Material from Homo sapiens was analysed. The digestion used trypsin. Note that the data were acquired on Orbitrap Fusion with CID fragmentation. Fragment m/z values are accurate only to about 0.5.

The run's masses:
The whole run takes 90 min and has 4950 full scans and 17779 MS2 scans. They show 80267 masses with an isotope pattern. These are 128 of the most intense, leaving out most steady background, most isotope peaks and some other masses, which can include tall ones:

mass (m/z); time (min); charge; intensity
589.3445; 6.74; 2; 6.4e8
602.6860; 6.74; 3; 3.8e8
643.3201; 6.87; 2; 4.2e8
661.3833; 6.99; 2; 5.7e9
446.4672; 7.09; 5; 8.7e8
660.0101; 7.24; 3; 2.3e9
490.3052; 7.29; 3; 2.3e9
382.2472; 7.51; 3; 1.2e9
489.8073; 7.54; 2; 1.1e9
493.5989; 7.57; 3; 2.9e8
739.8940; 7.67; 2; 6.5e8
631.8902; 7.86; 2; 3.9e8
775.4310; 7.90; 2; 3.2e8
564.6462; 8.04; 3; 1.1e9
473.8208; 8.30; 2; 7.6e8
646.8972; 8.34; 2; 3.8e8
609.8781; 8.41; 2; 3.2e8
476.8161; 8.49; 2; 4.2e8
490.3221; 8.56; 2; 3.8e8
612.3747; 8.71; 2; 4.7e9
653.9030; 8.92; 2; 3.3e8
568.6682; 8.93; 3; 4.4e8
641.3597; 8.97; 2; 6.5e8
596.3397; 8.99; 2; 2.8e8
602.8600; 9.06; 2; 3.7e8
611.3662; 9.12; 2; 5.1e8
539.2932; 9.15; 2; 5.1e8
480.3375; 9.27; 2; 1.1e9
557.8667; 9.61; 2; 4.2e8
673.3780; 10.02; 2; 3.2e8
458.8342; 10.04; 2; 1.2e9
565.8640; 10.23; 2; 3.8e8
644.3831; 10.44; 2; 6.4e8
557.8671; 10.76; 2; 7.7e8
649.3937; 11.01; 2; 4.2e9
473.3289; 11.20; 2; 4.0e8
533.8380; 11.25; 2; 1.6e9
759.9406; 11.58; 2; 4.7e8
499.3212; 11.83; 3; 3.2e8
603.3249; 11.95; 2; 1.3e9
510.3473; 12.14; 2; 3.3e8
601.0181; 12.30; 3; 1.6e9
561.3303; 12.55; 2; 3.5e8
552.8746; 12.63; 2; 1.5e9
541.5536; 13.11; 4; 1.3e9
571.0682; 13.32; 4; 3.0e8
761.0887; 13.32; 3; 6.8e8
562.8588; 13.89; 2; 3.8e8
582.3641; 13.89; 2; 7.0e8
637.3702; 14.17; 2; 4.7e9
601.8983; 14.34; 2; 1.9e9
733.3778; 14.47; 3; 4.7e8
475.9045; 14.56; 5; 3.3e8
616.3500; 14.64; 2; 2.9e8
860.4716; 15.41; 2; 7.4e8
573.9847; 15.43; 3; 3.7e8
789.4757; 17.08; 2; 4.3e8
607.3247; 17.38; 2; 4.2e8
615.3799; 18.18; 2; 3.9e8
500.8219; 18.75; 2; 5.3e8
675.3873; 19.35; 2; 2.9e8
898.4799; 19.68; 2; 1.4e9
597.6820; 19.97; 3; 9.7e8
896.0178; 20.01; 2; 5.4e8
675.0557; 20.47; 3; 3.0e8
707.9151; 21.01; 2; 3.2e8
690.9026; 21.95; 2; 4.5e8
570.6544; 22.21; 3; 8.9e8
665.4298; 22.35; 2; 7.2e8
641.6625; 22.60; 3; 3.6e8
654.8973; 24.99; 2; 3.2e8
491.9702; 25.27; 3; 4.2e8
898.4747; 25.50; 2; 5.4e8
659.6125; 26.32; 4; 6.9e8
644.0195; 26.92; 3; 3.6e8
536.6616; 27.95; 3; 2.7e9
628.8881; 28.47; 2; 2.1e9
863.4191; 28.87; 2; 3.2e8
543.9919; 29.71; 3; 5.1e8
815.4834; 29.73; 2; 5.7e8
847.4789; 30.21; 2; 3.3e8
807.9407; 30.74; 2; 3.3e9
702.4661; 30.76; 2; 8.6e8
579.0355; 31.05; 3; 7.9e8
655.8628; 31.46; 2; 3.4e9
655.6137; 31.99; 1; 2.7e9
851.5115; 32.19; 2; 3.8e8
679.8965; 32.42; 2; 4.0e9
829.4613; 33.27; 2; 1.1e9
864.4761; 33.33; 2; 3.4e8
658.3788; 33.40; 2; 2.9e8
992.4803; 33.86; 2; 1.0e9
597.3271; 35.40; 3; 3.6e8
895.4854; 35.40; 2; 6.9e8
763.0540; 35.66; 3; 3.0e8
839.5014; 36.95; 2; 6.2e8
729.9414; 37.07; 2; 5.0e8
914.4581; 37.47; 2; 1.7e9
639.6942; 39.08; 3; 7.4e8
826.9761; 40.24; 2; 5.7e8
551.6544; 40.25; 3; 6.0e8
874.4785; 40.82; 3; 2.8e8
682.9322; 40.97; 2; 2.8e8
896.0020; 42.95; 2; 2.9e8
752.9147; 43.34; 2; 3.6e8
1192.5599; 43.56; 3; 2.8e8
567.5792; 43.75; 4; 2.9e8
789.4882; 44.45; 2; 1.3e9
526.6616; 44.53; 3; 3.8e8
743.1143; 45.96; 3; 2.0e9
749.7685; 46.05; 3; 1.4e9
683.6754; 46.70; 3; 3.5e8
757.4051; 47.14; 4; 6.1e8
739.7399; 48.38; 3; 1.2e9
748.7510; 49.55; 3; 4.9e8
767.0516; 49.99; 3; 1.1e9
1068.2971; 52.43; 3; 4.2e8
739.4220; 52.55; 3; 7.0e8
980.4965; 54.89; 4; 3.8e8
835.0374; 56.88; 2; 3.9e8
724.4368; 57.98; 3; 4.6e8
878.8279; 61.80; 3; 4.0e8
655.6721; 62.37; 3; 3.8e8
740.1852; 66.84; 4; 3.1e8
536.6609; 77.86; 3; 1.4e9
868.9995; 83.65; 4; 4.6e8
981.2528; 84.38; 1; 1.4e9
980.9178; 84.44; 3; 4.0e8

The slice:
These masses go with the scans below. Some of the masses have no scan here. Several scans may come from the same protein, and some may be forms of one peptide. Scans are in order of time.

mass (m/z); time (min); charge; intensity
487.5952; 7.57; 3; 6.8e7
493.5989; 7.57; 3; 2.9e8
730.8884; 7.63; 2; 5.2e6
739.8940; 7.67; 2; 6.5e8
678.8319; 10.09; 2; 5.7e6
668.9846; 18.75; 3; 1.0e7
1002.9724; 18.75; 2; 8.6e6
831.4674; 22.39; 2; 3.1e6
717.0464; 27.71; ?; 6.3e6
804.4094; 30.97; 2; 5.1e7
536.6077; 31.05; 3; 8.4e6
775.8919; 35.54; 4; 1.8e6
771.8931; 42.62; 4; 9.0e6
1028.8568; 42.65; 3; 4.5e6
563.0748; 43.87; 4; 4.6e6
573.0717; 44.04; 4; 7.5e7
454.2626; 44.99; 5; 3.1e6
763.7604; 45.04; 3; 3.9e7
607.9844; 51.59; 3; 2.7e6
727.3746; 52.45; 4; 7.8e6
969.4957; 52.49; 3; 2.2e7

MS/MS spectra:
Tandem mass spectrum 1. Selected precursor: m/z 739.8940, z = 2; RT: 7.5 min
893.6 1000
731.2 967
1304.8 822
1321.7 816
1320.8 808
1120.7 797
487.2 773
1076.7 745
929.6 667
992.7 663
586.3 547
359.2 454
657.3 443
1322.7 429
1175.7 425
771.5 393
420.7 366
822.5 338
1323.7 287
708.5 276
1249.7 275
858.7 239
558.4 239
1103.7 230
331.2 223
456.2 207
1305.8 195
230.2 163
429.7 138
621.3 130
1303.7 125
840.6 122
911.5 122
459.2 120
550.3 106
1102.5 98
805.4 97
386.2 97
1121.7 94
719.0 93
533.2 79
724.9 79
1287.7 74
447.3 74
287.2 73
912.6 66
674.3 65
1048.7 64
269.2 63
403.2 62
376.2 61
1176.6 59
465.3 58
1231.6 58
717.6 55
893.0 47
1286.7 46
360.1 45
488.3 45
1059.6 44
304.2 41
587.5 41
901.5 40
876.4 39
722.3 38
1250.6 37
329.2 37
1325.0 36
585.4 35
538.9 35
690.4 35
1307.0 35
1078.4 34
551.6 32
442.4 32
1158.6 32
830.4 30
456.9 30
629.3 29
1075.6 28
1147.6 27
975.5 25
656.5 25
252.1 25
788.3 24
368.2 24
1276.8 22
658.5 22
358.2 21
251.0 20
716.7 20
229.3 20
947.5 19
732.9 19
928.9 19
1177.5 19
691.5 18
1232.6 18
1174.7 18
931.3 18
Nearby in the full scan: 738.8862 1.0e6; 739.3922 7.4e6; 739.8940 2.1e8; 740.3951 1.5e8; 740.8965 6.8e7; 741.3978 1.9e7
Identified fragments:
287.2 y2-17
304.2 y2
331.2 a1
359.2 b1
360.1 b1 M+1
386.2 y3-17
447.3 y8(2+)
487.2 b2
488.3 b2 M+1
550.3 y4
558.4 a3
621.3 y5
657.3 b4
658.5 b4 M+1
690.4 y6-18
708.5 y6
731.2 p-18(2+)
771.5 b5
805.4 y7-17
822.5 y7
840.6 b6-18
858.7 b6
893.6 y8
929.6 b7
992.7 y9
1048.7 a8
1059.6 b8-17
1076.7 b8
1103.7 y10-17
1120.7 y10
1121.7 y10 M+1
1158.6 b9-17
1175.7 b9
1176.6 b9 M+1
1276.8 a10
1286.7 b10-18
1287.7 b10-17
1304.8 b10
1305.8 b10 M+1
Assignment: [TMT6plex]-EQVANSAFVER
Assignment confidence: secure, 99%

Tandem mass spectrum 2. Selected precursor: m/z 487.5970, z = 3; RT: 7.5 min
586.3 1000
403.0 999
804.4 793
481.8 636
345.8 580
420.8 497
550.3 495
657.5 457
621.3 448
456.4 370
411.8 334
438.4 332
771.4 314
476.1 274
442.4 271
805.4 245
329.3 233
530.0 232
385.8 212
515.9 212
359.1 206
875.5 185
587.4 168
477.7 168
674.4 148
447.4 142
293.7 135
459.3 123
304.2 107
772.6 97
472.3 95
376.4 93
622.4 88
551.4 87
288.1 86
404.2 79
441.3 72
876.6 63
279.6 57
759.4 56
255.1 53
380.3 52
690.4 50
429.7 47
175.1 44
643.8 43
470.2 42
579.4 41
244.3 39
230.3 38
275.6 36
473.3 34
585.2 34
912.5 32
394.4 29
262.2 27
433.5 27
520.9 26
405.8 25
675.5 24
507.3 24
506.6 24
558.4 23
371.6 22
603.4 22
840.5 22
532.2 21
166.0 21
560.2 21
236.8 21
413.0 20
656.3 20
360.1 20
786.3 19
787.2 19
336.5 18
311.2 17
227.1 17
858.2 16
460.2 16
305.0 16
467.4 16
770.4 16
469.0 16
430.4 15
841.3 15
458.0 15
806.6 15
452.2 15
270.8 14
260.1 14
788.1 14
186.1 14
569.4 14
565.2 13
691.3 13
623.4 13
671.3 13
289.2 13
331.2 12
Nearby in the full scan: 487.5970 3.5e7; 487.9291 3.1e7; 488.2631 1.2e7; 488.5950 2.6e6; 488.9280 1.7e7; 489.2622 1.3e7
Compared with scan 1, the neutral mass is about 18.00 Da lighter. Recurring here: that scan's b1, b5, y2, y4 and y5. Moved by the same mass, divided by the ion's charge: scan 1's b6 to 840.5, y6 to 690.4, y7 to 804.4, y8 to 875.5, y8(2+) to 438.4.
Identified fragments:
175.1 y1
293.7 b3(2+)
304.2 y2
329.3 b4(2+)
345.8 y6(2+)
359.1 b1
360.1 b1 M+1
403.0 y7(2+) or y3
411.8 b6-18(2+)
420.8 b6(2+)
438.4 y8(2+)
447.4 b7-18(2+)
456.4 b7(2+)
459.3 a2
470.2 b2-17
481.8 p-18(3+)
530.0 b8(2+)
550.3 y4
551.4 y4 M+1
558.4 a3
579.4 b9(2+)
586.3 b3
587.4 b3 M+1
621.3 y5
622.4 y5 M+1
643.8 b10(2+)
690.4 y6
691.3 y6 M+1
771.4 b5
772.6 b5 M+1
804.4 y7
805.4 y7 M+1
840.5 b6
841.3 b6 M+1
875.5 y8
876.6 y8 M+1
Assignment: [TMT6plex]-EQVANS[Dehydrated]AFVER
Assignment confidence: probable, 90%

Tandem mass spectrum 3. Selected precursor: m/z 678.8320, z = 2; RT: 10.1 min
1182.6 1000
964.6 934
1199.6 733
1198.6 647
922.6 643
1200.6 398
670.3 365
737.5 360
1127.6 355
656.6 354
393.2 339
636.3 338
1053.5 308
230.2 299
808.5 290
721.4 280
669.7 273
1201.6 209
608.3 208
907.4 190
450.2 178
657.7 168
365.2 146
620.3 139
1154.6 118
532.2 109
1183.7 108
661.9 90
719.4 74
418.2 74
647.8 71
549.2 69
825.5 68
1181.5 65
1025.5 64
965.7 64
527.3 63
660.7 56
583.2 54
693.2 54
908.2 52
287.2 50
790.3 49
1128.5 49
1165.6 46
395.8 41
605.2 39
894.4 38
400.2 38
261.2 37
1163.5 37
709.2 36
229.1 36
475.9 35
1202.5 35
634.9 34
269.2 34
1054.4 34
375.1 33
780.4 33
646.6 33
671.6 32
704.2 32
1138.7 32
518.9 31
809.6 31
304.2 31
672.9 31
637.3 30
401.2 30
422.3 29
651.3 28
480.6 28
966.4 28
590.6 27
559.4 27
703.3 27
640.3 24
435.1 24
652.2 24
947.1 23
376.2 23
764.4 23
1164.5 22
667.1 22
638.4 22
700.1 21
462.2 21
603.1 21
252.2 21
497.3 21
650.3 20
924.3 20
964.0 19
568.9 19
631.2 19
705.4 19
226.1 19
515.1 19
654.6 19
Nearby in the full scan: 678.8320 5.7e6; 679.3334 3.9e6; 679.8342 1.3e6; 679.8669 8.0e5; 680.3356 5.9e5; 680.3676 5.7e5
Identified fragments:
287.2 y2-17
304.2 y2
365.2 a1
393.2 b1
418.2 y3-17
422.3 a2
435.1 y3
450.2 b2
532.2 y4-17
608.3 a3
620.3 y5
636.3 b3
637.3 b3 M+1
670.3 p-18(2+)
703.3 y6-18
719.4 b4-18
721.4 y6
737.5 b4
808.5 b5
809.6 b5 M+1
907.4 y7
908.2 y7 M+1
922.6 b6
964.6 y8
965.7 y8 M+1
1053.5 b7
1054.4 b7 M+1
1154.6 a8
1165.6 b8-17
1182.6 b8
1183.7 b8 M+1
Assignment: [TMT6plex]-YGWTANMER
Assignment confidence: secure, 99%

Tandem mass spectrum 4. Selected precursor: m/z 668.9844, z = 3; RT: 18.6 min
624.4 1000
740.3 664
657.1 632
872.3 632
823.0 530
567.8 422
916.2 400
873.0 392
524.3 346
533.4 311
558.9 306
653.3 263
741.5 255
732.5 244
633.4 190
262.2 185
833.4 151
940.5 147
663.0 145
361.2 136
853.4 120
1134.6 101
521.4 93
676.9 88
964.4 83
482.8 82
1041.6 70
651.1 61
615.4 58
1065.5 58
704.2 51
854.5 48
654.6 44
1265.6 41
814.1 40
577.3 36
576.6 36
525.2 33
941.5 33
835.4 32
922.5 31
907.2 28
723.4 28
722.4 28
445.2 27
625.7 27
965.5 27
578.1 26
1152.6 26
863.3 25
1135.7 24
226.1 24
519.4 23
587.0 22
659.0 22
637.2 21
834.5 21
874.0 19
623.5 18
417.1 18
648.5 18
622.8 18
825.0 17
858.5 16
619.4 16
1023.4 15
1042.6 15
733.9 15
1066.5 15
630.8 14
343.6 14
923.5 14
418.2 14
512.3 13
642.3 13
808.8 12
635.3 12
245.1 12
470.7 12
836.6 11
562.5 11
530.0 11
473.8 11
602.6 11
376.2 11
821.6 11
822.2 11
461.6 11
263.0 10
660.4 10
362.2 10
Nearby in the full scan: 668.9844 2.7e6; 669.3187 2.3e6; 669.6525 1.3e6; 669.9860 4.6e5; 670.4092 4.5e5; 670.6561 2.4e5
Identified fragments:
262.2 y2
361.2 y3
362.2 y3 M+1
445.2 b2
482.8 b7(2+)
521.4 y9(2+)
524.3 y4
525.2 y4 M+1
533.4 b8(2+)
567.8 b9-18(2+)
587.0 y10(2+)
624.4 b10-18(2+)
633.4 b10(2+)
653.3 y5
663.0 p-18(3+)
676.9 b11(2+)
704.2 b5
722.4 y6-18
732.5 b12-18(2+)
740.3 y6
823.0 b13(2+)
833.4 b6
834.5 b6 M+1
835.4 y7-18
853.4 y7
854.5 y7 M+1
872.3 b14(2+)
916.2 b15(2+)
922.5 y8-18
923.5 y8-18 M+1
940.5 y8
941.5 y8 M+1
964.4 b7
965.5 b7 M+1
1041.6 y9
1042.6 y9 M+1
1065.5 b8
1066.5 b8 M+1
1265.6 b10
Assignment: [TMT6plex]-SQSGDEMTSLSEYVSR
Assignment confidence: secure, 99%

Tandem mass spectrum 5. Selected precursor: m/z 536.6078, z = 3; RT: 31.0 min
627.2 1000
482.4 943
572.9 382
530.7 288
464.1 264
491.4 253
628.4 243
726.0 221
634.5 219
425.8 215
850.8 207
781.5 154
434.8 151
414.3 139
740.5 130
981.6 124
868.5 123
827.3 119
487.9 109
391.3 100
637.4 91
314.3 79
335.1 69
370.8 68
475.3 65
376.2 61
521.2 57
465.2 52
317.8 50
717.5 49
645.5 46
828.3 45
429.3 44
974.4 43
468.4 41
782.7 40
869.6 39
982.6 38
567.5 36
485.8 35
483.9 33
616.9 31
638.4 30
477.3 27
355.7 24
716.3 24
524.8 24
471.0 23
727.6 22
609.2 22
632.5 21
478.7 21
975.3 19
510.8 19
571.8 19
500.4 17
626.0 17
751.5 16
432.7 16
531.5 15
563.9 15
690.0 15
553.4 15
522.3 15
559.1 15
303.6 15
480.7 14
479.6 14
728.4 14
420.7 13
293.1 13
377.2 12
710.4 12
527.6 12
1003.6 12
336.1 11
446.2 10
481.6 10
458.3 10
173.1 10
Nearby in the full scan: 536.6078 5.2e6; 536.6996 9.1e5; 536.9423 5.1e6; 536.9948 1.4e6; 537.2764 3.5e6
Identified fragments:
314.3 y4(2+)
335.1 y2
370.8 y5(2+)
391.3 b4(2+)
414.3 y6(2+)
425.8 b5-18(2+)
434.8 b5(2+)
464.1 y3
465.2 y3 M+1
478.7 y7-18(2+)
482.4 b6-18(2+)
487.9 y7(2+)
491.4 b6(2+)
521.2 b2
522.3 b2 M+1
530.7 p-18(3+)
572.9 b7(2+)
609.2 y4-18
627.2 y4
628.4 y4 M+1
634.5 b3
637.4 b8(2+)
717.5 b9(2+)
781.5 b4
827.3 y6
828.3 y6 M+1
868.5 b5
869.6 b5 M+1
974.4 y7
975.3 y7 M+1
981.6 b6
982.6 b6 M+1
Assignment: [TMT6plex]-QYLFSLYEC[Carbamidomethyl]R
Assignment confidence: secure, 99%

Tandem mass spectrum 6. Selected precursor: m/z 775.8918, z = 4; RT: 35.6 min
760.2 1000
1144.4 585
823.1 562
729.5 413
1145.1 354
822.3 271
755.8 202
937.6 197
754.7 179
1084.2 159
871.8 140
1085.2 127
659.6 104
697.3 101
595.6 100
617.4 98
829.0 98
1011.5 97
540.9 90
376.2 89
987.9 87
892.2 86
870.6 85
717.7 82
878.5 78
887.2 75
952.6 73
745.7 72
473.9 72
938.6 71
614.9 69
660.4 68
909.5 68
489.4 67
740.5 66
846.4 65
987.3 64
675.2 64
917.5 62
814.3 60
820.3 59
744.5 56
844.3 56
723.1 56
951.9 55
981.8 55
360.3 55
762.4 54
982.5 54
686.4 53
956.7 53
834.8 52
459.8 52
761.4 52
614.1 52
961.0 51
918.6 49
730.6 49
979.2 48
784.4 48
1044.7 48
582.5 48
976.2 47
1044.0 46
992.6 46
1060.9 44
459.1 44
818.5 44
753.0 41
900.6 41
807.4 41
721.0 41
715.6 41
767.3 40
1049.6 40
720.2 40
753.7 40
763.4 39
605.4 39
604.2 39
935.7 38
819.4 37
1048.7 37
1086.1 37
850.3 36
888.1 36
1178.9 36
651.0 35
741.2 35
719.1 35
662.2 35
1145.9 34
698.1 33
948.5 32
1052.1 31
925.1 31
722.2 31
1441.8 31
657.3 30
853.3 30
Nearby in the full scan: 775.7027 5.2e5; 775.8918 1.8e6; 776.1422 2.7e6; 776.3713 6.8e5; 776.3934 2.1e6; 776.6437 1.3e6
Identified fragments: none
Assignment: unknown

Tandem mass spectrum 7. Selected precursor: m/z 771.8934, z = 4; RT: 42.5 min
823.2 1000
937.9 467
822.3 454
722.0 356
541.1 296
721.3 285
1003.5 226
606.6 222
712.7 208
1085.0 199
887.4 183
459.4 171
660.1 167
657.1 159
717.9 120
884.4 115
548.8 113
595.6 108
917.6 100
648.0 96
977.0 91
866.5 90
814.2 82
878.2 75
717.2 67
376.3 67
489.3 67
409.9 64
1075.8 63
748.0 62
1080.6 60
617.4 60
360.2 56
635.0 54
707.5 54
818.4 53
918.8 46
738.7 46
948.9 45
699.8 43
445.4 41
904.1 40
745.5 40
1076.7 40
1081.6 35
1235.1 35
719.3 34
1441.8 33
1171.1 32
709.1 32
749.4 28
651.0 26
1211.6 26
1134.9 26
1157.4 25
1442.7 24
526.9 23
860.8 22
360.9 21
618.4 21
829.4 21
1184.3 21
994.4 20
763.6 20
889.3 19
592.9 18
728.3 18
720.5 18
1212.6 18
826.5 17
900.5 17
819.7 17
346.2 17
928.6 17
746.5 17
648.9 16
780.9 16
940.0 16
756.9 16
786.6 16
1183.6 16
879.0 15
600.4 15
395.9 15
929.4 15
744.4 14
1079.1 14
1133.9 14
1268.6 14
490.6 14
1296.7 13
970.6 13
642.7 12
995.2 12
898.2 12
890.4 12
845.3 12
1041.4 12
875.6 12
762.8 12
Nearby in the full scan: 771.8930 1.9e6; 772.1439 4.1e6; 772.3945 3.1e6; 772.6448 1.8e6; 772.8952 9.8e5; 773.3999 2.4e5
Identified fragments: none
Assignment: unassigned

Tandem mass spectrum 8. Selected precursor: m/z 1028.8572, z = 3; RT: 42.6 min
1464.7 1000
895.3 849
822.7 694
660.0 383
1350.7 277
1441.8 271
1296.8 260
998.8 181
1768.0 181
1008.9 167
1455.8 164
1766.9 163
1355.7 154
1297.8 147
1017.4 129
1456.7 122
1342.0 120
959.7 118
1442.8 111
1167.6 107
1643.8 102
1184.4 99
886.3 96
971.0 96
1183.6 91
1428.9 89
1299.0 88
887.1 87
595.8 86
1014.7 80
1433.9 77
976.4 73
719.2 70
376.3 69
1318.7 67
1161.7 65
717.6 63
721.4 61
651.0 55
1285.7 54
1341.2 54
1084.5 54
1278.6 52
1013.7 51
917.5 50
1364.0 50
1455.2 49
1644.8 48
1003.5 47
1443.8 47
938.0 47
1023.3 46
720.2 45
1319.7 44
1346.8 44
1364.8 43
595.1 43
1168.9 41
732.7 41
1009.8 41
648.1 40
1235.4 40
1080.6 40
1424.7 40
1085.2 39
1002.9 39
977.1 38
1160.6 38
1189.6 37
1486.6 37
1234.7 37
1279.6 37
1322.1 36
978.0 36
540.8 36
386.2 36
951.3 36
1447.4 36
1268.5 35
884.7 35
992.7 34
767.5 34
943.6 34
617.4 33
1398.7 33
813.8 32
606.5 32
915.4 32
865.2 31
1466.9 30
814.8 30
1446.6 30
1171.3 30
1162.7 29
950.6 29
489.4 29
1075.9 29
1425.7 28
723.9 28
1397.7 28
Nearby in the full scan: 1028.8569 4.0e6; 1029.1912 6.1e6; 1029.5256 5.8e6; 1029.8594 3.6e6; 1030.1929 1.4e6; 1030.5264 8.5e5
Identified fragments:
376.3 y1
386.2 b1
489.4 y2
617.4 y3
660.0 y8(2+)
721.4 b10(2+)
822.7 y11(2+)
917.5 b6
959.7 b14(2+)
1080.6 b7
1084.5 y15(2+)
1167.6 y7
1183.6 y17(2+) or a8
1234.7 b18(2+)
1318.7 y8
1319.7 y8 M+1
1433.9 y9
1441.8 b10
1442.8 b10 M+1
1643.8 y11
1644.8 y11 M+1
1766.9 b13
1768.0 b13 M+1
Assignment: [TMT6plex]-RGFEVVYMTEPIDEYC[Carbamidomethyl]VQQLK[TMT6plex], carrying a sodium ion in place of a proton (+21.982 Da) at an undetermined site
Assignment confidence: probable, 90%

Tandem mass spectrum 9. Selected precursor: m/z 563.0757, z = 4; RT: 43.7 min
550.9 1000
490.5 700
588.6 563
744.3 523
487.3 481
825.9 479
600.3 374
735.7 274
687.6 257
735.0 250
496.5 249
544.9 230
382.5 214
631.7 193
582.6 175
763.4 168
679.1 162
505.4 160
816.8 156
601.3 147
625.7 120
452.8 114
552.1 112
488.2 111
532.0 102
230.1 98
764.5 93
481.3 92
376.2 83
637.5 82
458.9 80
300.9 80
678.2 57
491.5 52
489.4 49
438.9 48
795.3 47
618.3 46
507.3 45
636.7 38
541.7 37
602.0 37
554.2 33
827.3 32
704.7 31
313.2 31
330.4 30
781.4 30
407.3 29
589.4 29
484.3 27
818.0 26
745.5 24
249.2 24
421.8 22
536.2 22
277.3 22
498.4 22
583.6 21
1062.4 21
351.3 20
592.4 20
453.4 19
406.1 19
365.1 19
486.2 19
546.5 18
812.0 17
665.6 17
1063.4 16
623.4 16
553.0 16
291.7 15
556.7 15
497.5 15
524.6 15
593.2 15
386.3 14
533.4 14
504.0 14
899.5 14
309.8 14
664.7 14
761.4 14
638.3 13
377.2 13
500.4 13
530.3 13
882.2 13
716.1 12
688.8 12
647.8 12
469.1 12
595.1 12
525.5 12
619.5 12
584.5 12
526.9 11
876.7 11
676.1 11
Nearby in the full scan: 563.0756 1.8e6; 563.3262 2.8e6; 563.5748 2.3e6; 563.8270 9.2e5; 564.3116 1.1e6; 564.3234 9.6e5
Identified fragments: none
Assignment: no confident match

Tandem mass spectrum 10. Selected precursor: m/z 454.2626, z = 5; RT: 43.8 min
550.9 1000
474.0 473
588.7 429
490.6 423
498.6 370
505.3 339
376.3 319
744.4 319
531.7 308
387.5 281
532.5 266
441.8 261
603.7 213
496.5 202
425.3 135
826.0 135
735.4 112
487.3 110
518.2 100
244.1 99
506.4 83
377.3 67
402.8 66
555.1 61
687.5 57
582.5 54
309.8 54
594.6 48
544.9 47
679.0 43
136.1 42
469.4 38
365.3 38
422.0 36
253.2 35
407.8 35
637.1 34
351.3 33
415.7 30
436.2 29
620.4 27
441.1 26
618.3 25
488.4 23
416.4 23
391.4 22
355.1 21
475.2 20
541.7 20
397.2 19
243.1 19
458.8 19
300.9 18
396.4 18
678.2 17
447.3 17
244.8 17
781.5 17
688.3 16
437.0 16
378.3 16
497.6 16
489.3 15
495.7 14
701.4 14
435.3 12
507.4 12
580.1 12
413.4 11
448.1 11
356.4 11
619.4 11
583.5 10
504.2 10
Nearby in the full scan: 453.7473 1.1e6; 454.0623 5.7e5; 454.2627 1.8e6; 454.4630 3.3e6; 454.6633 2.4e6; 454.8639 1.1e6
Identified fragments:
136.1 immonium Y
253.2 y2(2+)
309.8 y3(2+)
365.3 b4(2+)
376.3 y1
377.3 y1 M+1
391.4 y4(2+)
422.0 b5(2+)
436.2 b2-18
487.3 y2-18
488.4 y2-18 M+1
498.6 y6(2+)
505.3 y2
506.4 y2 M+1
531.7 b7(2+)
555.1 y7(2+)
582.5 b3
583.5 b3 M+1
603.7 y8(2+)
618.3 y3
619.4 y3 M+1
637.1 b9(2+)
687.5 b10(2+)
735.4 b11-17(2+) or b11-18(2+)
744.4 b11(2+)
Assignment: [TMT6plex]-HSQFIGYPITLYLEK[TMT6plex]
Assignment confidence: uncertain, 60%
Lower-ranked matches: [TMT6plex]-HSQFLGYPITLYLEK[TMT6plex] - uncertain, 40%

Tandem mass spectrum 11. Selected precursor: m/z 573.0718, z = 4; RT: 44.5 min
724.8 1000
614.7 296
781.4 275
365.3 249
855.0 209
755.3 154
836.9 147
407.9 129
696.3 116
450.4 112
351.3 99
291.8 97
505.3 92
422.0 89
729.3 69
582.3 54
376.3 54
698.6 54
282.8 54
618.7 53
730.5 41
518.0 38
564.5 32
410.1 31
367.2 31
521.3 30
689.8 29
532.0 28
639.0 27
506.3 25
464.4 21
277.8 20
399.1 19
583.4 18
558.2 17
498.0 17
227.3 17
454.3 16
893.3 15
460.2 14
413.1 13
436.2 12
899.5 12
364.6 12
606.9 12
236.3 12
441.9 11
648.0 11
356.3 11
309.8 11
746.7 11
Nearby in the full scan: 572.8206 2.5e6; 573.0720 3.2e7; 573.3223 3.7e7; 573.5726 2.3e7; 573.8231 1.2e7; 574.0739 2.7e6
Identified fragments: none
Assignment: no confident match

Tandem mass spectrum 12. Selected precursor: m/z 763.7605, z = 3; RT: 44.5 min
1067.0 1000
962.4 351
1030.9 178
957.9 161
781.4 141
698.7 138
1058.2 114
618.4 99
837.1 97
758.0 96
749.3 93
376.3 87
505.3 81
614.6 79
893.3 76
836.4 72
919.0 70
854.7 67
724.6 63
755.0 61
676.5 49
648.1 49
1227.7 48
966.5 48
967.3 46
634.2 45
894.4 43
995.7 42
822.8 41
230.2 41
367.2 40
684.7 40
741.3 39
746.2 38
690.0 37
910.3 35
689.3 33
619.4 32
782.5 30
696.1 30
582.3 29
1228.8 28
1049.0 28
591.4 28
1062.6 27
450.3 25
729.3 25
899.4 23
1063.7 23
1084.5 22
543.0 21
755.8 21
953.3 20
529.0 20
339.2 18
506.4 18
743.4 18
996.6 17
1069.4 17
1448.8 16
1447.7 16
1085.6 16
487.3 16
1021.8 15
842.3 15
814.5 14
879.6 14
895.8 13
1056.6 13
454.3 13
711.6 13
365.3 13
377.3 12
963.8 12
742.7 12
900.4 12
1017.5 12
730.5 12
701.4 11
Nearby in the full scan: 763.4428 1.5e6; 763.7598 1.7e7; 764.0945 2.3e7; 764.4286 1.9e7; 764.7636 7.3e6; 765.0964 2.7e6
Identified fragments: none
Assignment: no confident match

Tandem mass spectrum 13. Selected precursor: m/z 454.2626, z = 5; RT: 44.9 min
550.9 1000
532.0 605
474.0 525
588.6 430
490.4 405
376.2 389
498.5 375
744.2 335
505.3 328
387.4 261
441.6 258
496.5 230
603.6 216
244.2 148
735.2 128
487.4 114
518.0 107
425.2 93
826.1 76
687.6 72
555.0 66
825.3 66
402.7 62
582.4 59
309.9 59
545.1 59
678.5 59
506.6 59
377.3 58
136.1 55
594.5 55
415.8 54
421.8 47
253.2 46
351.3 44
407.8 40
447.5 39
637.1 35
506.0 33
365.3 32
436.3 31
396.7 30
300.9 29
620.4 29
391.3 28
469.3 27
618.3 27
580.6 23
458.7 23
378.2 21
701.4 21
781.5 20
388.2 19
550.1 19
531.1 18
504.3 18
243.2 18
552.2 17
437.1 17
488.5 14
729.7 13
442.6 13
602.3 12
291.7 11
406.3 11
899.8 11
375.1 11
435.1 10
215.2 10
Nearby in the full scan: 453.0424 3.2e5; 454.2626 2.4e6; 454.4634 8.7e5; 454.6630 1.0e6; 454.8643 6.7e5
Identified fragments:
136.1 immonium Y
365.3 b4(2+)
376.2 y1
377.3 y1 M+1
421.8 b5(2+)
436.3 b2-18
487.4 y2-18
488.5 y2-18 M+1
498.5 y6(2+)
505.3 y2
532.0 b7(2+)
555.0 y7(2+)
582.4 b3
603.6 y8(2+)
618.3 y3
637.1 b9(2+)
687.6 b10(2+)
735.2 b11-18(2+)
744.2 b11(2+)
781.5 y4
Assignment: [TMT6plex]-HSQFIGYPITLYLEK[TMT6plex]
Assignment confidence: uncertain, 60%
Lower-ranked matches: [TMT6plex]-HSQFLGYPITLYLEK[TMT6plex] - uncertain, 40%

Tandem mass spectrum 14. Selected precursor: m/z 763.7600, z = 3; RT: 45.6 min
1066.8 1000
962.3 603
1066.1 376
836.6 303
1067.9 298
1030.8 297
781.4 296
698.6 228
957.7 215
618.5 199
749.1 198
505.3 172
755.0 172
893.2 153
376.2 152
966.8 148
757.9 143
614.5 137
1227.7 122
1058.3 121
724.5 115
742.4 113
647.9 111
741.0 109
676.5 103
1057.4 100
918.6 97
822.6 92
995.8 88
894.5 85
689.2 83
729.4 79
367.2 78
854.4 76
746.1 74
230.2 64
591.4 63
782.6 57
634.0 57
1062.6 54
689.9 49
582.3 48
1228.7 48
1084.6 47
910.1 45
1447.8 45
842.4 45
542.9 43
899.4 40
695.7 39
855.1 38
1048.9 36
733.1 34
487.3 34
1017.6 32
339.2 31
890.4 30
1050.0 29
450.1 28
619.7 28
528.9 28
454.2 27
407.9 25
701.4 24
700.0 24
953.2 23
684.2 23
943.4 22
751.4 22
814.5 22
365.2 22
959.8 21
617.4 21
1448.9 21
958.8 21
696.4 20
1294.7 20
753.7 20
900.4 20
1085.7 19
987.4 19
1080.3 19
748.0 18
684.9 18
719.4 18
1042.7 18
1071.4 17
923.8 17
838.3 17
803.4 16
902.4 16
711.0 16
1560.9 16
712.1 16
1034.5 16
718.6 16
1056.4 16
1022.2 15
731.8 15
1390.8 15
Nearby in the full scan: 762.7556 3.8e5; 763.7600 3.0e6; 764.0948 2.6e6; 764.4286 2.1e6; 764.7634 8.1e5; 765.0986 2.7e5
Identified fragments: none
Assignment: no reliable match

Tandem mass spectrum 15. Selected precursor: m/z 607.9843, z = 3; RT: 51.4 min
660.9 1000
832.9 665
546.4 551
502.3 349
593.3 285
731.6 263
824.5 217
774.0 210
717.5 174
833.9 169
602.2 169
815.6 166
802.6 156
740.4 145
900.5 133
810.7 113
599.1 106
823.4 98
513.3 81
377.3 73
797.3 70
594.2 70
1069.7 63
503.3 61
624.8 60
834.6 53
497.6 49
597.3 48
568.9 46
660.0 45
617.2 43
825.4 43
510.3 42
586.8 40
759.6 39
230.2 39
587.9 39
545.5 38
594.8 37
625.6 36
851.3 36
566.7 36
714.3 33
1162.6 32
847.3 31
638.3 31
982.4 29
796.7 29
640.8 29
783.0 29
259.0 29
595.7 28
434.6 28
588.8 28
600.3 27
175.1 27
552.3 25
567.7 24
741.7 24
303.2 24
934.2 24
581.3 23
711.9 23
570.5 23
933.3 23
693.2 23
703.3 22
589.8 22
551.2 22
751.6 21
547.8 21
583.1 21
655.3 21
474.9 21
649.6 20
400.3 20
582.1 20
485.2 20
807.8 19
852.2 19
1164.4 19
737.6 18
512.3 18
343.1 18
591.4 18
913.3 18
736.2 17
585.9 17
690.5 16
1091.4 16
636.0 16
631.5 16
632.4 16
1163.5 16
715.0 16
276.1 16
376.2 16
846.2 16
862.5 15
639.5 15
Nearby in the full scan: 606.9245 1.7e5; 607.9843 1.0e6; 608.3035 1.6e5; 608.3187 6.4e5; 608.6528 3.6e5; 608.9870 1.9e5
Identified fragments:
175.1 y1
502.3 y4
503.3 y4 M+1
513.3 b3
546.4 b7(2+)
602.2 p-18(3+)
617.2 y5
655.3 y10(2+)
660.9 b9(2+)
711.9 y11(2+)
717.5 b10(2+)
731.6 y12-18(2+) or y6
740.4 y12(2+)
774.0 b11(2+)
815.6 b12-18(2+)
823.4 b5
824.5 b12(2+)
1162.6 y9
1163.5 y9 M+1
Assignment: [TMT6plex]-IGLFYMDNDLITR and a sodium ion in place of a proton (+21.982 Da), position not fixed by the fragments
Assignment confidence: probable, 90%

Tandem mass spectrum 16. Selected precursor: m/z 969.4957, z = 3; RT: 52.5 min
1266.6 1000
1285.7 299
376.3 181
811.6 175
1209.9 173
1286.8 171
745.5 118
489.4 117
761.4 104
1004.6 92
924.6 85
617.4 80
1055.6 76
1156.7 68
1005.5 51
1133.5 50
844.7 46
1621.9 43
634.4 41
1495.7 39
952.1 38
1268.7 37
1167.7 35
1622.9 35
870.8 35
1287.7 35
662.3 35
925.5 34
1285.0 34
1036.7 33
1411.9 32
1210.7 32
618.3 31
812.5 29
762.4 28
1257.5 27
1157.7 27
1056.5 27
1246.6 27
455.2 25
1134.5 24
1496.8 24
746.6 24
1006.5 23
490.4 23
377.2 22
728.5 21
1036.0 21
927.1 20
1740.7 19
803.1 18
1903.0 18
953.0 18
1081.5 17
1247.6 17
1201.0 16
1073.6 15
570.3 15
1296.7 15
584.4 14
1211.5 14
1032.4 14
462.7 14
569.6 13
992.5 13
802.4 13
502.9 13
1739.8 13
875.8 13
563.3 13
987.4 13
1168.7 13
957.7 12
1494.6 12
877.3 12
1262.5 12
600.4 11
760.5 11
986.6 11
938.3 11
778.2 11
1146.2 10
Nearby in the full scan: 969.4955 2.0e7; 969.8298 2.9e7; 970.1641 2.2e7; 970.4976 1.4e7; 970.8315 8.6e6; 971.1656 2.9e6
Relative to scan 8, the neutral mass is about 178.08 Da lighter. Recurring here: scan 8's y1, y2, y3 and y7.
Identified fragments:
376.3 y1
377.2 y1 M+1
489.4 y2
490.4 y2 M+1
617.4 y3
618.3 y3 M+1
634.4 a4
662.3 b4
728.5 y4-17
745.5 y4
746.6 y4 M+1
761.4 b5
762.4 b5 M+1
811.6 y11(2+)
844.7 y5
924.6 b6
925.5 b6 M+1
952.1 b14(2+)
1004.6 y6
1005.5 y6 M+1
1055.6 b7
1056.5 b7 M+1
1156.7 b8
1157.7 b8 M+1
1167.7 y7
1168.7 y7 M+1
1209.9 b18(2+)
1285.7 b9
1286.8 b9 M+1
1411.9 y9
1495.7 b11
1496.8 b11 M+1
1621.9 y11
1622.9 y11 M+1
Assignment: [TMT6plex]-GFEVVYMTEPIDEYC[Carbamidomethyl]VQQLK[TMT6plex]
Assignment confidence: secure, 99%

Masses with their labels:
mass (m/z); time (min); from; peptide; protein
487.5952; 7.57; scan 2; [TMT6plex]-EQVANS[Dehydrated]AFVER; HSP90AB1 (or a close relative)
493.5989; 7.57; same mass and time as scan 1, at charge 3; [TMT6plex]-EQVANSAFVER; HSP90AB1 (or a close relative)
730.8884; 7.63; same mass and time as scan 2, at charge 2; [TMT6plex]-EQVANS[Dehydrated]AFVER; HSP90AB1 (or a close relative)
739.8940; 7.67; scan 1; [TMT6plex]-EQVANSAFVER; HSP90AB1 (or a close relative)
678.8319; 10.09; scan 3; [TMT6plex]-YGWTANMER; HSP90AB1 (or a close relative)
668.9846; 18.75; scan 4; [TMT6plex]-SQSGDEMTSLSEYVSR; HSP90AB1
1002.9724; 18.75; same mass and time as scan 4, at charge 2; [TMT6plex]-SQSGDEMTSLSEYVSR; HSP90AB1
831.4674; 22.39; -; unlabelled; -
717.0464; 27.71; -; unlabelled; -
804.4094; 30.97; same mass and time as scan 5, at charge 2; [TMT6plex]-QYLFSLYEC[Carbamidomethyl]R; PSMD6
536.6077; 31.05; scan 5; [TMT6plex]-QYLFSLYEC[Carbamidomethyl]R; PSMD6
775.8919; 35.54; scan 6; unlabelled; -
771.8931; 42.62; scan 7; unlabelled; -
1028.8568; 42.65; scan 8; [TMT6plex]-RGFEVVYMTEPIDEYC[Carbamidomethyl]VQQLK[TMT6plex] plus a sodium ion in place of a proton (+21.982 Da), site not determined; HSP90AB1
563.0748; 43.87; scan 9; unlabelled; -
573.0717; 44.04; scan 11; unlabelled; -
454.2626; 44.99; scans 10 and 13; [TMT6plex]-HSQFIGYPITLYLEK[TMT6plex] (I or L uncertain); HSP90AB1 (or a close relative)
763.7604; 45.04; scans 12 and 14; unlabelled; -
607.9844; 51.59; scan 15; [TMT6plex]-IGLFYMDNDLITR, carrying a sodium ion in place of a proton (+21.982 Da) at an undetermined site; PSMD6
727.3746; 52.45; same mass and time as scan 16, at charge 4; [TMT6plex]-GFEVVYMTEPIDEYC[Carbamidomethyl]VQQLK[TMT6plex]; HSP90AB1 (or a close relative)
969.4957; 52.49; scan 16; [TMT6plex]-GFEVVYMTEPIDEYC[Carbamidomethyl]VQQLK[TMT6plex]; HSP90AB1 (or a close relative)

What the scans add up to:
- Scans 1, 2, 3, 4, 8, 10, 13 and 16: 6 peptides of Heat shock protein HSP 90-beta (HSP90AB1, P08238). These scans cover residues 205-219, 460-475, 492-502, 506-526 and 596-604 of its 724 residues. 4 of the peptides could also come from a close relative.
- Scans 5 and 15: 2 peptides of 26S proteasome non-ATPase regulatory subunit 6 (PSMD6, Q15008). These scans cover residues 147-159 and 258-267 of its 389 residues.